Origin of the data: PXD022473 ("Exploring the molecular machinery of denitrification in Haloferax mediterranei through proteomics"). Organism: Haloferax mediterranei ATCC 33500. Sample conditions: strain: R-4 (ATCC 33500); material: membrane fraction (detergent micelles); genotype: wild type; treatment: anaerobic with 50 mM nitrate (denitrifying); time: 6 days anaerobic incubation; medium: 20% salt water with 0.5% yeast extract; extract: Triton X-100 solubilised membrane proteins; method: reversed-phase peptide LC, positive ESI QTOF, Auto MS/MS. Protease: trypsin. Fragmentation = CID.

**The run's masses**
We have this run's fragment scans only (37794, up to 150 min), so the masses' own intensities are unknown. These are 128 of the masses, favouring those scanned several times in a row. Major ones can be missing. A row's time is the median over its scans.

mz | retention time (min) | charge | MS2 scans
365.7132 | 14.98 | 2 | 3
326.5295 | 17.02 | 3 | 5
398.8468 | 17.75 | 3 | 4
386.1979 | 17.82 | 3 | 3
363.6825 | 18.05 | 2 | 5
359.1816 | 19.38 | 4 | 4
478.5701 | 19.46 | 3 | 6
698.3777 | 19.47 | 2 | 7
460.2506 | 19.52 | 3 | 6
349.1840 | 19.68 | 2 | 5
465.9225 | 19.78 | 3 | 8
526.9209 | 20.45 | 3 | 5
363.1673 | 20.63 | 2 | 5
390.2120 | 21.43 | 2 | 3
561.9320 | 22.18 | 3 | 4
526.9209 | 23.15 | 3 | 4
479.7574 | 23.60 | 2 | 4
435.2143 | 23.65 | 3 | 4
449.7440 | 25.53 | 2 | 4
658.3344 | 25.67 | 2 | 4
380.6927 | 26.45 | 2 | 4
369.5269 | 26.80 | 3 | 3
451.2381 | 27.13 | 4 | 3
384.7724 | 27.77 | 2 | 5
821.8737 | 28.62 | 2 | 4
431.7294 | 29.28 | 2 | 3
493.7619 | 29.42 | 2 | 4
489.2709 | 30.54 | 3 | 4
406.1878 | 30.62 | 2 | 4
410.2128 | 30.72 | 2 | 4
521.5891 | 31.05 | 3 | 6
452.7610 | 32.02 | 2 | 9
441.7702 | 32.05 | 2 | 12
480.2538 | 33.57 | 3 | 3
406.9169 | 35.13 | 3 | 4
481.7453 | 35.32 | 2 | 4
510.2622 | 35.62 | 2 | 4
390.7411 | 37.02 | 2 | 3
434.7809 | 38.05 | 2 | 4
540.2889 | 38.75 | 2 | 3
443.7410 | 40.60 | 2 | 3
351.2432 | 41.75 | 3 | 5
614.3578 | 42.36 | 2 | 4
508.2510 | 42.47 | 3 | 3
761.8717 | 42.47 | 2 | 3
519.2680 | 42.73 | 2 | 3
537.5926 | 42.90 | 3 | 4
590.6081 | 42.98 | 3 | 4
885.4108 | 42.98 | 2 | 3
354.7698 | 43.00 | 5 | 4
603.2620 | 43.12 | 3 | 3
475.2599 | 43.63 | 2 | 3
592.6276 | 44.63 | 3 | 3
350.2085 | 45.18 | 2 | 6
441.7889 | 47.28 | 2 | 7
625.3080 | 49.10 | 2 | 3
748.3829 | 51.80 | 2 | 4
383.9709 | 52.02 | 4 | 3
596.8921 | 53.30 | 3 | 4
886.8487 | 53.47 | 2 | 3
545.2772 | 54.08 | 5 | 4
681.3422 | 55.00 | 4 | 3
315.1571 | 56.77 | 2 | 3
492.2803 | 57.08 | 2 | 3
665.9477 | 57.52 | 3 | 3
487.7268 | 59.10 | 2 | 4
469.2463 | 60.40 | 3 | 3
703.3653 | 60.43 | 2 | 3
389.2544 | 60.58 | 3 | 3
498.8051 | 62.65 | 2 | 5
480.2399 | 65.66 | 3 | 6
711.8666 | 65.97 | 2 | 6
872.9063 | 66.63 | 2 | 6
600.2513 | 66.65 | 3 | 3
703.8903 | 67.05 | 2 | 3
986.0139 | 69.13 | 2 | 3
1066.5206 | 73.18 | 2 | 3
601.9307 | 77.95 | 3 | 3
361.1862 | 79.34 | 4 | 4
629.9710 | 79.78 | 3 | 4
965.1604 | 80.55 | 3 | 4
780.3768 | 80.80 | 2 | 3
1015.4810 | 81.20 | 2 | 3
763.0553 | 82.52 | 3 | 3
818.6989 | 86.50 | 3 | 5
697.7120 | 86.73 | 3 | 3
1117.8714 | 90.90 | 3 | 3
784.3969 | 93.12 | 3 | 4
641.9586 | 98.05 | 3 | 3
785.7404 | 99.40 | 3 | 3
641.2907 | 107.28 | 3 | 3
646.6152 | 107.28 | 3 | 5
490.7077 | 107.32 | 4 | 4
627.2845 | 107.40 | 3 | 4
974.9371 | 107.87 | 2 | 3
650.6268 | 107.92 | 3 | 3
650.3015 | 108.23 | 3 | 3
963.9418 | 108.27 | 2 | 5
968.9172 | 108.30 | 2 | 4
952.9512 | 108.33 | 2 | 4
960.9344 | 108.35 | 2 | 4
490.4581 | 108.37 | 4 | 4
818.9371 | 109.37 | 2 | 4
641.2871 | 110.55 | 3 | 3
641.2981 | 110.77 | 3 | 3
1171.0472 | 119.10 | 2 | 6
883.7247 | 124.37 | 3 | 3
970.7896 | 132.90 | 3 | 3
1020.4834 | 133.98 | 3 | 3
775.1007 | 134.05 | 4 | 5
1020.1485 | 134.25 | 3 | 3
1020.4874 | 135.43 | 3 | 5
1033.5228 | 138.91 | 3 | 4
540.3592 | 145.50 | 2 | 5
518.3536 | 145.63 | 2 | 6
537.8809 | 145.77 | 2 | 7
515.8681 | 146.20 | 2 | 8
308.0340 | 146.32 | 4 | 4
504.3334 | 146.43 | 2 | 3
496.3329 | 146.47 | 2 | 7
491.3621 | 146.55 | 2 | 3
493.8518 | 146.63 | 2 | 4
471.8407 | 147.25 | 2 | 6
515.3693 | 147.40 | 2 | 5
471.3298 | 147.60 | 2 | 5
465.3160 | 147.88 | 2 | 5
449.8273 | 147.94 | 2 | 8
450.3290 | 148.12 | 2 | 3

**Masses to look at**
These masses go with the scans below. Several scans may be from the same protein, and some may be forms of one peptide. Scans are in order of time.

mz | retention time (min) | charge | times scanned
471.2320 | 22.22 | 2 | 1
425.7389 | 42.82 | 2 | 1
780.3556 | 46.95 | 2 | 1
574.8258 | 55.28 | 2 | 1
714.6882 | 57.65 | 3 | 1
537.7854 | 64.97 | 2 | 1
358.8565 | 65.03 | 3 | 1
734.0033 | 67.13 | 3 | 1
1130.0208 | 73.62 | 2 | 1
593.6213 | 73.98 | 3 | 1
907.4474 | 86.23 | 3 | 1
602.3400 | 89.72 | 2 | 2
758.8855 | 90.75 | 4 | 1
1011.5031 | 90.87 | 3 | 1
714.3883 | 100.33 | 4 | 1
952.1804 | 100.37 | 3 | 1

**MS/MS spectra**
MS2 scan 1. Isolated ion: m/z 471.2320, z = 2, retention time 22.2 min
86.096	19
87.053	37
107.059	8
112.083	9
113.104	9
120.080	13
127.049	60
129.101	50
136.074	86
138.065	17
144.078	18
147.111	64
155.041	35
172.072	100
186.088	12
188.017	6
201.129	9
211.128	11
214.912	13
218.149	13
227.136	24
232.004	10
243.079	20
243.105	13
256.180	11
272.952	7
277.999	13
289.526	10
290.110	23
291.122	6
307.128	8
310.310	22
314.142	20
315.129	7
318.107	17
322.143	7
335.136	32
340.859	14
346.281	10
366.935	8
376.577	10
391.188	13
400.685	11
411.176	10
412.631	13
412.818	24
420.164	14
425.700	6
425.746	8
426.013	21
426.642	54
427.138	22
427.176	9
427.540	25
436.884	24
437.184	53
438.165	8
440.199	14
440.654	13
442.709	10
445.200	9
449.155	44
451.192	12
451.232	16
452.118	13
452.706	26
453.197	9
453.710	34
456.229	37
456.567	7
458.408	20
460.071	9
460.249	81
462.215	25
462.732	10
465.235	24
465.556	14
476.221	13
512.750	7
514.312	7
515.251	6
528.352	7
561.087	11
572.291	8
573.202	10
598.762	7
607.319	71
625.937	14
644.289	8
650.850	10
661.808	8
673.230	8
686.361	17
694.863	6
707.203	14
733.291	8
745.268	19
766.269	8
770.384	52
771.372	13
Call: GNYFNQAK, probability 0.99
Protein: Respiratory nitrate reductase subunit alpha (narG, I3R9M9)
Marked peaks: immonium F (120.080); y1-H2O (129.101); immonium Y (136.074); a2 (144.078); y1 (147.111); b2 (172.072); y2 (218.149); b3-NH3 (318.107); b3 (335.136); y7(2+) (442.709); y4 (460.249); precursor-H2O(2+) (462.215); y5 (607.319); y6 (770.384)

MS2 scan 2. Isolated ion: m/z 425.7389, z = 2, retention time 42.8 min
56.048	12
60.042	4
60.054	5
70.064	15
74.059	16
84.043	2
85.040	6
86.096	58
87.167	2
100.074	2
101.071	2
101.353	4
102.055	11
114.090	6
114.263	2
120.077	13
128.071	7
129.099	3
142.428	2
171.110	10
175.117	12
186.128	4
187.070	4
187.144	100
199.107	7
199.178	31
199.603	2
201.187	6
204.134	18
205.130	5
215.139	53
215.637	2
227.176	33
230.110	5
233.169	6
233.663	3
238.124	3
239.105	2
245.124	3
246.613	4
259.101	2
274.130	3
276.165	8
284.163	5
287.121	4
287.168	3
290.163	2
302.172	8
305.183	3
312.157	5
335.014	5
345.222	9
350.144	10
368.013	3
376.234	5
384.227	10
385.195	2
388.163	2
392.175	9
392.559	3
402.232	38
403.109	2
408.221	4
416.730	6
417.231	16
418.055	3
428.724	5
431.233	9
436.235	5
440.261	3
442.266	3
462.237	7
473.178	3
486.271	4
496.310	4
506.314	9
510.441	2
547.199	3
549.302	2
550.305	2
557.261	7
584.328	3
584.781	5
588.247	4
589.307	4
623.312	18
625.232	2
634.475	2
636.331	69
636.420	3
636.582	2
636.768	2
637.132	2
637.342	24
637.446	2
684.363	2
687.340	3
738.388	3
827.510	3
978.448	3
Call: TLSFPTGK, probability 0.99
Protein: Respiratory nitrate reductase subunit alpha (narG, I3R9M9)
Marked peaks: immonium P (70.064); a1 (74.059); immonium L/I (86.096); a2 (187.144); int(PT) (199.107); y2 (204.134); b2 (215.139); b3-H2O (284.163); y3-H2O (287.168); b3 (302.172); y3 (305.183); y4-H2O (384.227); y4 (402.232); precursor-H2O(2+) (416.730); precursor-NH3(2+) (417.231); b4-H2O (431.233); y5 (549.302); y6 (636.331)

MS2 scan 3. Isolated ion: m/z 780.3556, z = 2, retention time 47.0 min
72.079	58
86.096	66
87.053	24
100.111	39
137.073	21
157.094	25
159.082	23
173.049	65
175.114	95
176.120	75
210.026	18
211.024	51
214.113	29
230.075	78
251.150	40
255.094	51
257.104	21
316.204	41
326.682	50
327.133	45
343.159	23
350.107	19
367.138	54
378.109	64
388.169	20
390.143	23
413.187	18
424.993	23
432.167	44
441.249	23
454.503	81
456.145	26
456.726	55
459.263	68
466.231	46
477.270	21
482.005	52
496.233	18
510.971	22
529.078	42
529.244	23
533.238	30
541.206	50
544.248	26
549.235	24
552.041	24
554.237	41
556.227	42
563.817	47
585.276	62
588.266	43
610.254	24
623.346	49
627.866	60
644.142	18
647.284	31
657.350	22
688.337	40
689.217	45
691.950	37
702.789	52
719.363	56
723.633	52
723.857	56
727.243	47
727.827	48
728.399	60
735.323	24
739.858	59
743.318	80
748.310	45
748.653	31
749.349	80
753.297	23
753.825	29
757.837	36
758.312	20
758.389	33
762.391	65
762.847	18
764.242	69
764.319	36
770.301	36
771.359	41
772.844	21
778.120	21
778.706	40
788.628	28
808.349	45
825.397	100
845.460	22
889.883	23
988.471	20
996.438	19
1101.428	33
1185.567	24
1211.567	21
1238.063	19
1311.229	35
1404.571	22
Call: GVNDWYHNDLGNR, probability 0.90
Protein: Respiratory nitrate reductase subunit alpha (narG, I3R9M9)
Marked peaks: immonium V (72.079); immonium L/I (86.096); y4 (459.263); b5-H2O (554.237); y6 (688.337); b6 (735.323); y12-NH3(2+) (743.318); precursor-H2O(2+) (771.359); y7 (825.397); y8 (988.471); b9 (1101.428)

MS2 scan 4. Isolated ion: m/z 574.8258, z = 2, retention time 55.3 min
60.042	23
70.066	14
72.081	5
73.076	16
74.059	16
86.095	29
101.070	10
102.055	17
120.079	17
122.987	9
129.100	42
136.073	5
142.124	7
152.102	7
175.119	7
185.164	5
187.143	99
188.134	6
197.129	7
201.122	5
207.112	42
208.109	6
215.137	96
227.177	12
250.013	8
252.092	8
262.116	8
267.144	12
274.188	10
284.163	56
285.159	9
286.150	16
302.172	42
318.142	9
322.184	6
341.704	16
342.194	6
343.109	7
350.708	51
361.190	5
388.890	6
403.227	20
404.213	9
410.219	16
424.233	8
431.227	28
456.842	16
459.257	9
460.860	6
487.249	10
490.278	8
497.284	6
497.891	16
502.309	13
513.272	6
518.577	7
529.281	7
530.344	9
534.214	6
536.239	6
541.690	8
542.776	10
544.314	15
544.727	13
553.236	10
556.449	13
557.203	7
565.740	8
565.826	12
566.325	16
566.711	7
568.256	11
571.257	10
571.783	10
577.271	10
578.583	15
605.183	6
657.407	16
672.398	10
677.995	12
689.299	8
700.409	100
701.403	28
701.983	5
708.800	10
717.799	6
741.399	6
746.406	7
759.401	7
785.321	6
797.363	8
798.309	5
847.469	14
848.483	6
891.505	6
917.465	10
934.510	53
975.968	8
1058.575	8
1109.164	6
Compared with scan 2, the neutral mass is about 298.17 Da heavier. Shared peaks include scan 2's b2 and b3. Moved by the same mass: scan 2's y2 to 502.309 (y4 here), y4 to 700.409 (y6 here), y5 to 847.469 (y7 here), y6 to 934.510 (y8 here).
Call: TLSFPTGK(+43.01)VR, probability 0.90
Protein: Respiratory nitrate reductase subunit alpha (narG, I3R9M9)
Marked peaks: immonium P (70.066); immonium V (72.081); a1 (74.059); immonium L/I (86.095); immonium F (120.079); y1 (175.119); a2 (187.143); b2-H2O (197.129); int(LS) (201.122); b2 (215.137); y2 (274.188); b3-H2O (284.163); b3 (302.172); y6-H2O(2+) (341.704); y6-NH3(2+) (342.194); y6(2+) (350.708); b4-H2O (431.227); y4 (502.309); precursor-H2O(2+) (565.826); precursor-H2O(2+) M+1 (566.325); y6 (700.409); y7 (847.469); y8 (934.510)

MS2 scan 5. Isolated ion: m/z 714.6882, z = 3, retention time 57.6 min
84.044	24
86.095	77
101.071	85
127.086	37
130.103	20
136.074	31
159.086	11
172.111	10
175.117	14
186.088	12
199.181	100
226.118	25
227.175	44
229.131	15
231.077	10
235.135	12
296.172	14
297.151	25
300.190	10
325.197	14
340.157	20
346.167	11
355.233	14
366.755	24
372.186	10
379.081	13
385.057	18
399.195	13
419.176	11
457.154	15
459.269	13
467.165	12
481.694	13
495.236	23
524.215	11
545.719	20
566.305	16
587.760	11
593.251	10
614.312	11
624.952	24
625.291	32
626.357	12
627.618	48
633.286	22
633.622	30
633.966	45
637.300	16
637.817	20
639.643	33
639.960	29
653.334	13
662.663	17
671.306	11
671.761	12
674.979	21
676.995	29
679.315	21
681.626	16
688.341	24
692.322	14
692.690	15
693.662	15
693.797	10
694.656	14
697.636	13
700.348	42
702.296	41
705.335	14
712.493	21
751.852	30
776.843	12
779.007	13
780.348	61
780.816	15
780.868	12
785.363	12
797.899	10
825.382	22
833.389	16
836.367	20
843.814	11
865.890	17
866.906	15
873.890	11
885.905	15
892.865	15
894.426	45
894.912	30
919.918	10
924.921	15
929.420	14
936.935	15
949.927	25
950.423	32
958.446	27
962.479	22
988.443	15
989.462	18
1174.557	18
Against scan 3, the neutral mass is about 582.35 Da heavier. Shared peaks include that scan's y4, y6 and y7.
Call: IIQGK(+43.01)GVNDWYHNDLGNR, probability 0.90
Protein: Respiratory nitrate reductase subunit alpha (narG, I3R9M9)
Marked peaks: immonium Q-NH3 (84.044); immonium L/I (86.095); immonium Q (101.071); immonium Y (136.074); y1 (175.117); a2 (199.181); b2 (227.175); b3 (355.233); y4 (459.269); y6-NH3 (671.306); y17(3+) (676.995); y6 (688.341); y11-NH3(2+) (693.797); y11(2+) (702.296); y12(2+) (751.852); y13(2+) (780.348); y7 (825.382); b14-H2O(2+) (833.389); y14(2+) (865.890); y15-NH3(2+) (885.905); y15(2+) (894.426); y16-NH3(2+) (949.927); y16-NH3(2+) M+1 (950.423); y16(2+) (958.446); y8 (988.443); y9 (1174.557)

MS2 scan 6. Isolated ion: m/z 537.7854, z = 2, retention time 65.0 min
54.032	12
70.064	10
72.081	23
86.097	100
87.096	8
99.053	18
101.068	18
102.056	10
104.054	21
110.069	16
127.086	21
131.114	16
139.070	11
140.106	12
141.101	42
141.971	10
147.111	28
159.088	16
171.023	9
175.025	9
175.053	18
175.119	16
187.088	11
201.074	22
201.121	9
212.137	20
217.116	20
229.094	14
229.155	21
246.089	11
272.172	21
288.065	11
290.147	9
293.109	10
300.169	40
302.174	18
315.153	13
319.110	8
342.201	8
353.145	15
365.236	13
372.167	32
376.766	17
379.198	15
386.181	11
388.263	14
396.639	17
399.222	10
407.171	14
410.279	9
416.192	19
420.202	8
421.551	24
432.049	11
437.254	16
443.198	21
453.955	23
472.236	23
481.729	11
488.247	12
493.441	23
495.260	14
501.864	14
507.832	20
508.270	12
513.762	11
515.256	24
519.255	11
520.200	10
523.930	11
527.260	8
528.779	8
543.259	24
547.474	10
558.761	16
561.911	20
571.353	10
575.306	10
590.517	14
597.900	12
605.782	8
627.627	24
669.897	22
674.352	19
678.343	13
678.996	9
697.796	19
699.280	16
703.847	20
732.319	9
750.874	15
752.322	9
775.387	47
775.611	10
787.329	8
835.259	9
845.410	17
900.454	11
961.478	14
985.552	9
Call: IWTFHGWK, probability 0.85 / something unlisted, probability 0.15
Protein: Respiratory nitrate reductase subunit alpha (narG, I3R9M9)
Marked peaks: immonium L/I (86.097); immonium H (110.069); y1 (147.111); a2 (272.172); b2 (300.169); y6-H2O(2+) (379.198); int(TFH) (386.181); y7-H2O(2+) (472.236); precursor-H2O(2+) (528.779); y5 (674.352); y6 (775.387); y7 (961.478)

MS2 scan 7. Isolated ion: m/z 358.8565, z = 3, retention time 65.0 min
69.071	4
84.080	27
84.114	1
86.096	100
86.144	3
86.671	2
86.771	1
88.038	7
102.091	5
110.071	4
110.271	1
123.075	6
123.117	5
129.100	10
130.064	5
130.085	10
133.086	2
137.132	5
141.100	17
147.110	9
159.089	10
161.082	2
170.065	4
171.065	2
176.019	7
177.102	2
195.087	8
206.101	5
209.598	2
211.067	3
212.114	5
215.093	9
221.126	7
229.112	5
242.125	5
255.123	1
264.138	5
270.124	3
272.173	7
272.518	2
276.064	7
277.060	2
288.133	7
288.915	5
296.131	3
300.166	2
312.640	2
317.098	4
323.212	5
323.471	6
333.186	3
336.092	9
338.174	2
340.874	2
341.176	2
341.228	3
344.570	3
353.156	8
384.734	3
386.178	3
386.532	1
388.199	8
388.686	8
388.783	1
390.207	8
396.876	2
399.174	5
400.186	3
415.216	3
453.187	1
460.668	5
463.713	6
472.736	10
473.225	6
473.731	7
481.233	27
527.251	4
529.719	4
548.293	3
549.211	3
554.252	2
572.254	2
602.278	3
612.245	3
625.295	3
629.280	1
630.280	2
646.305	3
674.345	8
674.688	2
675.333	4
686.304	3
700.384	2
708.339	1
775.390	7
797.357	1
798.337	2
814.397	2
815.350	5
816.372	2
The same neutral mass as scan 6, in a different charge state and at about the same time. Recurring here: that scan's b2, y1, y5 and y6.
Call: IWTFHGWK, probability 0.99
Protein: Respiratory nitrate reductase subunit alpha (narG, I3R9M9)
Marked peaks: immonium K-NH3 (84.080); immonium L/I (86.096); immonium H (110.071); y1-H2O (129.100); y1-NH3 (130.085); y1 (147.110); immonium W (159.089); y4(2+) (264.138); a2 (272.173); b2 (300.166); y2 (333.186); int(TFH) (386.178); y6(2+) (388.199); y3 (390.207); y7(2+) (481.233); b4 (548.293); int(WTFH) (572.254); y5 (674.345); y6 (775.390)

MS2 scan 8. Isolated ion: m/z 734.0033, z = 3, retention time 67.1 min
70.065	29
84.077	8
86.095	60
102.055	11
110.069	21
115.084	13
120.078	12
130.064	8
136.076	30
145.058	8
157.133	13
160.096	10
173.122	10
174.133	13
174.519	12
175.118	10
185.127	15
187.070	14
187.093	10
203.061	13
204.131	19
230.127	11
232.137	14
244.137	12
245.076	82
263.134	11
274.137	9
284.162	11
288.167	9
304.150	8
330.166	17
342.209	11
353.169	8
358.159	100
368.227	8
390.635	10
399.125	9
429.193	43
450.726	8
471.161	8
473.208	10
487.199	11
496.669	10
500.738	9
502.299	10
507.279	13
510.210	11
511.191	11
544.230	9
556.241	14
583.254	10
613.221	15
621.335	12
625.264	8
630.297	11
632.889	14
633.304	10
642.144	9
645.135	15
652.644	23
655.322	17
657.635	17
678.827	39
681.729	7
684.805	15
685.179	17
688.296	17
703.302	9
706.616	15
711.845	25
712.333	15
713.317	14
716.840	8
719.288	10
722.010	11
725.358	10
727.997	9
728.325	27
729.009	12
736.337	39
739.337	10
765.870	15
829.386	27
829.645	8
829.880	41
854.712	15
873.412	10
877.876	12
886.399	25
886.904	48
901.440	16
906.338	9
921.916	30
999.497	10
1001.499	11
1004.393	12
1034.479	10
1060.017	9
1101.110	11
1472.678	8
Call: DELANWDPEMVHEETTVGK, probability 0.99
Protein: Respiratory nitrate reductase subunit alpha (narG, I3R9M9)
Marked peaks: immonium P (70.065); immonium L/I (86.095); immonium E (102.055); immonium H (110.069); y2 (204.131); b2 (245.076); a3 (330.166); b3 (358.159); b4 (429.193); y8(2+) (450.726); y11(2+) (630.297); y17(3+) (652.644); y12(2+) (678.827); precursor-H2O(3+) (727.997); precursor-NH3(3+) (728.325); y13(2+) (736.337); y14(2+) (829.386); y14(2+) M+1 (829.880); y15-NH3(2+) (877.876); y15(2+) (886.399); y15(2+) M+1 (886.904); y16(2+) (921.916); y9 (999.497); y18-NH3(2+) (1034.479)

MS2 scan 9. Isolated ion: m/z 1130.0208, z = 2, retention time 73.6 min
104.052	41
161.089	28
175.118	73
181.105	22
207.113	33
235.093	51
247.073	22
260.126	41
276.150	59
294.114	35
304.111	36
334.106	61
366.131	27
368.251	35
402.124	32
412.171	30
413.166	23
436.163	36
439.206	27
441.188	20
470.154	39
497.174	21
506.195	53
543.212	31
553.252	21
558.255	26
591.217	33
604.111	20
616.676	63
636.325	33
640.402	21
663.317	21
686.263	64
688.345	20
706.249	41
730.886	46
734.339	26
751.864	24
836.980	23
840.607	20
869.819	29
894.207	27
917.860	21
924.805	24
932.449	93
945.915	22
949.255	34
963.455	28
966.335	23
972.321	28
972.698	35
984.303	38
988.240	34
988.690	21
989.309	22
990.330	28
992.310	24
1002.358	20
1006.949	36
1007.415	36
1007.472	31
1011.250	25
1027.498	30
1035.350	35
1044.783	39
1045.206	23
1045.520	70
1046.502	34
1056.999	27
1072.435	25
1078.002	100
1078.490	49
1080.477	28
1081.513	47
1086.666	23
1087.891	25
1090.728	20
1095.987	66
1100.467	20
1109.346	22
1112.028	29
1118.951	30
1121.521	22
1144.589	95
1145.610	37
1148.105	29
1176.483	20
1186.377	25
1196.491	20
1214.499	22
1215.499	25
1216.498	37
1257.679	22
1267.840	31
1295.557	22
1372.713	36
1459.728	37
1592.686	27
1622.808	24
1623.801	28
Call: MDSTAMYSDIVLPTASHYEK, probability 0.99
Protein: Respiratory nitrate reductase subunit alpha (narG, I3R9M9)
Marked peaks: immonium M (104.052); b2 (247.073); int(STA) (260.126); int(DST) (304.111); b3 (334.106); int(YSD) (366.131); b5 (506.195); y5 (663.317); y6 (734.339); y8 (932.449); y17(2+) (963.455); b9 (1002.358); y9 (1045.520); precursor-NH3(2+) (1121.521); y10 (1144.589); b11-H2O (1196.491); b11 (1214.499); b11 M+1 (1215.499); b11 M+2 (1216.498); y11 (1257.679); y12 (1372.713); y13 (1459.728); y14 (1622.808); y14 M+1 (1623.801)

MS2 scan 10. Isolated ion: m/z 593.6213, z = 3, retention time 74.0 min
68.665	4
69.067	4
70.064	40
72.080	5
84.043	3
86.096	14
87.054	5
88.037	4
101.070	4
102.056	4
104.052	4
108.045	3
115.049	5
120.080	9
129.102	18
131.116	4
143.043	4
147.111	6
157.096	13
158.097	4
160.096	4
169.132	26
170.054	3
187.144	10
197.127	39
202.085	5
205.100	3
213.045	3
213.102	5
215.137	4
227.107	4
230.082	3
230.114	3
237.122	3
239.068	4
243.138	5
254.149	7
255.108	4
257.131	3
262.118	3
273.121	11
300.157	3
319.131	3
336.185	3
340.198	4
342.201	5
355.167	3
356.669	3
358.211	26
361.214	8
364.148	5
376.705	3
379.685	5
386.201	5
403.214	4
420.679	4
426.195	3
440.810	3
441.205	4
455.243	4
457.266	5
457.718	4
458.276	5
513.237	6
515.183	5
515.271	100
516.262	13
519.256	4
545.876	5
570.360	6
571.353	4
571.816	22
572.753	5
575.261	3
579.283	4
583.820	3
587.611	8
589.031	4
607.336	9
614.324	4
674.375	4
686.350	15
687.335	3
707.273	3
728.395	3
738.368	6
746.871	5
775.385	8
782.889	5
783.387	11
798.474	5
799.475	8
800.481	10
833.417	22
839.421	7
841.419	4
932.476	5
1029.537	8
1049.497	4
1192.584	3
Call: DNGSRPDPTTMFVWR, probability 0.90
Protein: Respiratory nitrate reductase subunit alpha (narG, I3R9M9)
Marked peaks: immonium P (70.064); immonium V (72.080); immonium N (87.054); immonium M (104.052); immonium F (120.080); a2 (202.085); y8(2+) (519.256); precursor-H2O(3+) (587.611); y4 (607.336); y5 (738.368); y12(2+) (746.871); y13(2+) (775.385); y6 (839.421)

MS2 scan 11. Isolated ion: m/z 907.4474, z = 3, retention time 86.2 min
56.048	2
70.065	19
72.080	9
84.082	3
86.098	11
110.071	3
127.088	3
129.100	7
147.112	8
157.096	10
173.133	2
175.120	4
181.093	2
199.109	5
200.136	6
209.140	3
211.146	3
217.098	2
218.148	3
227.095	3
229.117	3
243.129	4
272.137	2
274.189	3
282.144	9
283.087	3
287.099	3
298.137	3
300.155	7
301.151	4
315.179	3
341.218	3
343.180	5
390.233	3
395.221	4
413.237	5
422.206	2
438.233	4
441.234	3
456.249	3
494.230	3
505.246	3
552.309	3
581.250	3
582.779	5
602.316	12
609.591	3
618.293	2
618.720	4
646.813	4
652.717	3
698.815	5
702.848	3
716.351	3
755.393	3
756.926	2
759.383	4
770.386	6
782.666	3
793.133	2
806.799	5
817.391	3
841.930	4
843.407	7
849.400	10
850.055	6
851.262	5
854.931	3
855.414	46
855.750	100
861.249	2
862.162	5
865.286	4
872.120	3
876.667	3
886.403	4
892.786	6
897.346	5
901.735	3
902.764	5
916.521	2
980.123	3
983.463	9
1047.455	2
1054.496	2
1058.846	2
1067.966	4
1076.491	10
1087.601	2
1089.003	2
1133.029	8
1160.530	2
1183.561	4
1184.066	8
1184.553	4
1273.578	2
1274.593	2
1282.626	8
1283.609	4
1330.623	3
Call: GVPTTLWTYYHAGILDNTDPDTAAK, probability 0.99
Protein: Respiratory nitrate reductase subunit alpha (narG, I3R9M9)
Marked peaks: immonium P (70.065); immonium V (72.080); immonium K-NH3 (84.082); immonium L/I (86.098); immonium H (110.071); a2 (129.100); y1 (147.112); b2 (157.096); y2-H2O (200.136); y2 (218.148); int(PTT-H2O) (282.144); int(PTT) (300.155); y4 (390.233); int(PTTL) (413.237); b5-H2O (438.233); b5 (456.249); y6 (602.316); b7 (755.393); y23(3+) (855.414); y23(3+) M+1 (855.750); y18(2+) (983.463); y10 (1047.455); y19-NH3(2+) (1067.966); y19(2+) (1076.491); y20(2+) (1133.029); y11 (1160.530); y21(2+) (1183.561); y21(2+) M+1 (1184.066); y23(2+) (1282.626); y13 (1330.623)

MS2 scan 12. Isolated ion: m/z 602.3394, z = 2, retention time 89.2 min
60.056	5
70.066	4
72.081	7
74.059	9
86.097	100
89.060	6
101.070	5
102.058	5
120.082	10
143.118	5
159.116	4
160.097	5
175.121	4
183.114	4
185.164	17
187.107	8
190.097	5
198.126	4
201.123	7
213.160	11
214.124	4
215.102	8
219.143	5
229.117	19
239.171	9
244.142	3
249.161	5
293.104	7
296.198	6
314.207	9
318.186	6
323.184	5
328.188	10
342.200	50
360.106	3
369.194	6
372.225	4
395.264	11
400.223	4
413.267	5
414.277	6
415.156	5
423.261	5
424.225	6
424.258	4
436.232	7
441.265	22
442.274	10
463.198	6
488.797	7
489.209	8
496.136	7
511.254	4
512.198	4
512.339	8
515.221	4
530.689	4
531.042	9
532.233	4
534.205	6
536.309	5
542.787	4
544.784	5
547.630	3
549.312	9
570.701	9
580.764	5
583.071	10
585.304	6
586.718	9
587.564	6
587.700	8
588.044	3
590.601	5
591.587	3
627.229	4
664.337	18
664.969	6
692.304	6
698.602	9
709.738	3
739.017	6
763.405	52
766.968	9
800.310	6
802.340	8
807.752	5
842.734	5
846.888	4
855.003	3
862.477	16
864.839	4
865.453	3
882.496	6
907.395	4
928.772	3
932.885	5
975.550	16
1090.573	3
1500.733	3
Call: LDLVVDINFR, probability 0.99
Protein: Respiratory nitrate reductase subunit alpha (narG, I3R9M9)
Marked peaks: immonium V (72.081); immonium L/I (86.097); immonium F (120.082); y1 (175.121); int(LV-CO) (185.164); int(VD-CO) (187.107); a2 (201.123); int(LV) (213.160); int(VD) (215.102); b2 (229.117); a3 (314.207); b3 (342.200); b4-H2O (423.261); y3 (436.232); b4 (441.265); y4 (549.312); y5 (664.337); y6 (763.405); y7 (862.477); b8-NH3 (865.453); b8 (882.496); y8 (975.550); y9 (1090.573)

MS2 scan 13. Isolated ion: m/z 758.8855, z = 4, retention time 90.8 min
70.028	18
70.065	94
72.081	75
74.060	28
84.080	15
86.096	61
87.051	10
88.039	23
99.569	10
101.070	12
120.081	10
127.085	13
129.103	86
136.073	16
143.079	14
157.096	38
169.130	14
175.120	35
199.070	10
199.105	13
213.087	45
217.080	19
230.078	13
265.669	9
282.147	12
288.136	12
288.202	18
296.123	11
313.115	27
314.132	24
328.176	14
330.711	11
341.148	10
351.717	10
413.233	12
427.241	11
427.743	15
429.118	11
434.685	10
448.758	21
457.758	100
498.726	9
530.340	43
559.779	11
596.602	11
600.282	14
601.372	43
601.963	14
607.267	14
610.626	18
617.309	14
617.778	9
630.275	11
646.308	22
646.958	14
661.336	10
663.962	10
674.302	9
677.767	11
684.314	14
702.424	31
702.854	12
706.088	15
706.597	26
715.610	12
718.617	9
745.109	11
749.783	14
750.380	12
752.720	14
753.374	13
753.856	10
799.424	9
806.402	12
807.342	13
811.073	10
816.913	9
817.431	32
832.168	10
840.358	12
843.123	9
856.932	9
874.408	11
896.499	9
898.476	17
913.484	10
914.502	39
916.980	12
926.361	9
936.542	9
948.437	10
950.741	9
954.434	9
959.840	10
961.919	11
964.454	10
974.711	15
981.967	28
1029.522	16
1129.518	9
Call: GVPTTLWTYYHAGILDNTDPDTAAK(+43.01)IR, probability 0.40 / something unlisted, probability 0.60
Protein: Respiratory nitrate reductase subunit alpha (narG, I3R9M9), if the peptide is right
Marked peaks: immonium P (70.065); immonium V (72.081); immonium T (74.060); immonium L/I (86.096); immonium D (88.039); a2 (129.103); immonium Y (136.073); b2 (157.096); y1 (175.120); int(TD-H2O) (199.070); int(DP) (213.087); int(TD) (217.080); int(DN) (230.078); int(WT) (288.136); y2 (288.202); int(TDP-H2O) (296.123); int(TDP) (314.132); y6(2+) (351.717); y8-H2O(2+) (448.758); y8(2+) (457.758); y4 (530.340); y5 (601.372); y6 (702.424); y8-H2O (896.499); y8 (914.502); y17-H2O(2+) (916.980); y9 (1029.522)

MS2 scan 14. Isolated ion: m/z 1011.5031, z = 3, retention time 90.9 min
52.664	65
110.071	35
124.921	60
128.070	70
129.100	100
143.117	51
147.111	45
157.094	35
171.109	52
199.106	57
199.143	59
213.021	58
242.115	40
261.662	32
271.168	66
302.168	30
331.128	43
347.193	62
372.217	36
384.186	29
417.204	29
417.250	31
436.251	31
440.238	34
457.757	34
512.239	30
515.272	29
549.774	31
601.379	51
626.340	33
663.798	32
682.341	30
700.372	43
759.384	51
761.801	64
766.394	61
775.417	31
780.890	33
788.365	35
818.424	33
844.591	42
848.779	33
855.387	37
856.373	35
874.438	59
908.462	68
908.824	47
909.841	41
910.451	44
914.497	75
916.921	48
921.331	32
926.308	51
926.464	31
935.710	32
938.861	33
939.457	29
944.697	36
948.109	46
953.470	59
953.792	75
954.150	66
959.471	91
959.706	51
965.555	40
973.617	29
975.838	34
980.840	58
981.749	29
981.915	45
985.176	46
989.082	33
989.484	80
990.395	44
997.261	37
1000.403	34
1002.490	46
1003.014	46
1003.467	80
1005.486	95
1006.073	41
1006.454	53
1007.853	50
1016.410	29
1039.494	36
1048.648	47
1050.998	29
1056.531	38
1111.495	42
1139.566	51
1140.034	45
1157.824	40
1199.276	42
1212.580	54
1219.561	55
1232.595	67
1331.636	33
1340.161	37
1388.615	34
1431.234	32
Call: GVPTTLWTYYHAGILDNTDPDTAAK(+43.01)IR, probability 0.35 / something unlisted, probability 0.65
Protein: Respiratory nitrate reductase subunit alpha (narG, I3R9M9), if the peptide is right
Marked peaks: immonium H (110.071); a2 (129.100); b2 (157.094); y8(2+) (457.757); y9(2+) (515.272); y5 (601.379); b14(2+) (780.890); y8 (914.497); y25(3+) (959.471); b18(2+) (1002.490); precursor-H2O(3+) (1005.486); b19-H2O(2+) (1050.998); y20(2+) (1139.566); y21(2+) (1232.595)

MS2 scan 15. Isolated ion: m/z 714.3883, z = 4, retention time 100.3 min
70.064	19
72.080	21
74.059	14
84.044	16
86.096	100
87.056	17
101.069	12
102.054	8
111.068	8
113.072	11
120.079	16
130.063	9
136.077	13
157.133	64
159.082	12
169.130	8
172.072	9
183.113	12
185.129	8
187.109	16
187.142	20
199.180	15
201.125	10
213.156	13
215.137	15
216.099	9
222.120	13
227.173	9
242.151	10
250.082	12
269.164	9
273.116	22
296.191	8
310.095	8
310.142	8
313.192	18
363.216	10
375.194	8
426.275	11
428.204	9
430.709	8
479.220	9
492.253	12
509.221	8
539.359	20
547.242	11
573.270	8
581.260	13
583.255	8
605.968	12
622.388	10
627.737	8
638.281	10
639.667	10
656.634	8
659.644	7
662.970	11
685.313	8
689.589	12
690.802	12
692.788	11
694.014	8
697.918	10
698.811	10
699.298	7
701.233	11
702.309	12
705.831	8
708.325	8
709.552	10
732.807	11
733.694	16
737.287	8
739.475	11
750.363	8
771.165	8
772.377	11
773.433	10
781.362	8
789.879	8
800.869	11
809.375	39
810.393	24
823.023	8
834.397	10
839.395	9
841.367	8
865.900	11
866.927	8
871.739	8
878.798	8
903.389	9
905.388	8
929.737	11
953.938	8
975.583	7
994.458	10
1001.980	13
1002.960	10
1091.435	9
Call: ALQLLVTLTGNLGEQGTGLDHYVGQEK, probability 0.90
Protein: Respiratory nitrate reductase subunit alpha (narG, I3R9M9)
Marked peaks: immonium V (72.080); y1(2+) (74.059); immonium E-H2O (84.044); immonium L/I (86.096); immonium N (87.056); immonium E (102.054); immonium Y (136.077); a2 (157.133); b2 (185.129); int(GTG) (216.099); y4-H2O(2+) (222.120); b3 (313.192); b4 (426.275); y7(2+) (430.709); y8-H2O(2+) (479.220); b5 (539.359); b7 (739.475); y15-NH3(2+) (800.869); y15(2+) (809.375); y19(2+) (1001.980)

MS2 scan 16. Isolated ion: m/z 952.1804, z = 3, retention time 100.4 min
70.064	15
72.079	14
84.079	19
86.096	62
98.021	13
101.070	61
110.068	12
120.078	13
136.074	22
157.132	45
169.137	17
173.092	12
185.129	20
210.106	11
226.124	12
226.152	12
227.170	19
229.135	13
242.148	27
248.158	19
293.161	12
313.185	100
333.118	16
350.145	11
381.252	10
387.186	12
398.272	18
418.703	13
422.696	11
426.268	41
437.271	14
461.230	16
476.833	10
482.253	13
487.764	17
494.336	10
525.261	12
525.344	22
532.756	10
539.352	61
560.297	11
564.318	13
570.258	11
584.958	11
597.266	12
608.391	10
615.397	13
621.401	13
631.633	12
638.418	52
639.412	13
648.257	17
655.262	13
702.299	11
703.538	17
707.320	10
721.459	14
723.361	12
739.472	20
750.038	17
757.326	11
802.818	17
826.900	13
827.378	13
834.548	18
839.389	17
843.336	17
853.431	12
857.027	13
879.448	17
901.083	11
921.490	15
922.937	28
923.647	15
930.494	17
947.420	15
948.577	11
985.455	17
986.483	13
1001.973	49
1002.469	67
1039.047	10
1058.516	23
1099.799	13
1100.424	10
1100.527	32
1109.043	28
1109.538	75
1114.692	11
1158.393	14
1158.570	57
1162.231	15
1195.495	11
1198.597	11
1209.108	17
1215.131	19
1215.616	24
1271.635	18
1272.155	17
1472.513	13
The same neutral mass as scan 15, at another charge and at about the same time. Recurring here: scan 15's b2, b3, b4, b5, b7 and y19(2+).
Call: ALQLLVTLTGNLGEQGTGLDHYVGQEK, probability 0.90
Protein: Respiratory nitrate reductase subunit alpha (narG, I3R9M9)
Marked peaks: immonium V (72.079); immonium K-NH3 (84.079); immonium L/I (86.096); immonium Q (101.070); immonium H (110.068); immonium Y (136.074); a2 (157.132); b2 (185.129); b3 (313.185); y3-NH3 (387.186); a4 (398.272); b4 (426.268); y4 (461.230); b5 (539.352); y5 (560.297); b6-NH3 (621.401); b6 (638.418); b7-H2O (721.459); y6 (723.361); b7 (739.472); b8-H2O (834.548); y17(2+) (922.937); y19(2+) (1001.973); y19(2+) M+1 (1002.469); y20(2+) (1058.516); y21-NH3(2+) (1100.527); y21(2+) (1109.043); y22(2+) (1158.570); y23(2+) (1215.131); y24(2+) (1271.635)

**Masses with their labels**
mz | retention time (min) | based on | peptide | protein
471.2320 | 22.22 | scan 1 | GNYFNQAK | narG
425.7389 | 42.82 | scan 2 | TLSFPTGK | narG
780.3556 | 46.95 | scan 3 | GVNDWYHNDLGNR | narG
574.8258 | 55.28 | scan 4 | TLSFPTGK(+43.01)VR | narG
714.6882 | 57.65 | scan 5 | IIQGK(+43.01)GVNDWYHNDLGNR | narG
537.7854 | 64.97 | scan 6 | IWTFHGWK | narG
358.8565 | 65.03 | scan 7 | IWTFHGWK | narG
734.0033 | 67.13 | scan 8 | DELANWDPEMVHEETTVGK | narG
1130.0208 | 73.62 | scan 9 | MDSTAMYSDIVLPTASHYEK | narG
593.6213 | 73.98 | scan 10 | DNGSRPDPTTMFVWR | narG
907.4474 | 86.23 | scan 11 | GVPTTLWTYYHAGILDNTDPDTAAK | narG
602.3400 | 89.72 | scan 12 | LDLVVDINFR | narG
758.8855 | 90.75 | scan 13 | GVPTTLWTYYHAGILDNTDPDTAAK(+43.01)IR (only a guess) | narG, if the peptide is right
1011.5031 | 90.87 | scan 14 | GVPTTLWTYYHAGILDNTDPDTAAK(+43.01)IR (only a guess) | narG, if the peptide is right
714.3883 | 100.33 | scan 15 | ALQLLVTLTGNLGEQGTGLDHYVGQEK | narG
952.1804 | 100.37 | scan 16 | ALQLLVTLTGNLGEQGTGLDHYVGQEK | narG

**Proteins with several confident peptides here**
- Scans 1, 2, 3, 4, 5, 6, 7, 8, 9, 10, 11, 12, 15 and 16: 12 peptides of Respiratory nitrate reductase subunit alpha (narG, I3R9M9). These scans cover residues 449-467, 485-572, 590-612 and 625-654 of its 984 residues. Scans 13 and 14 may belong here too.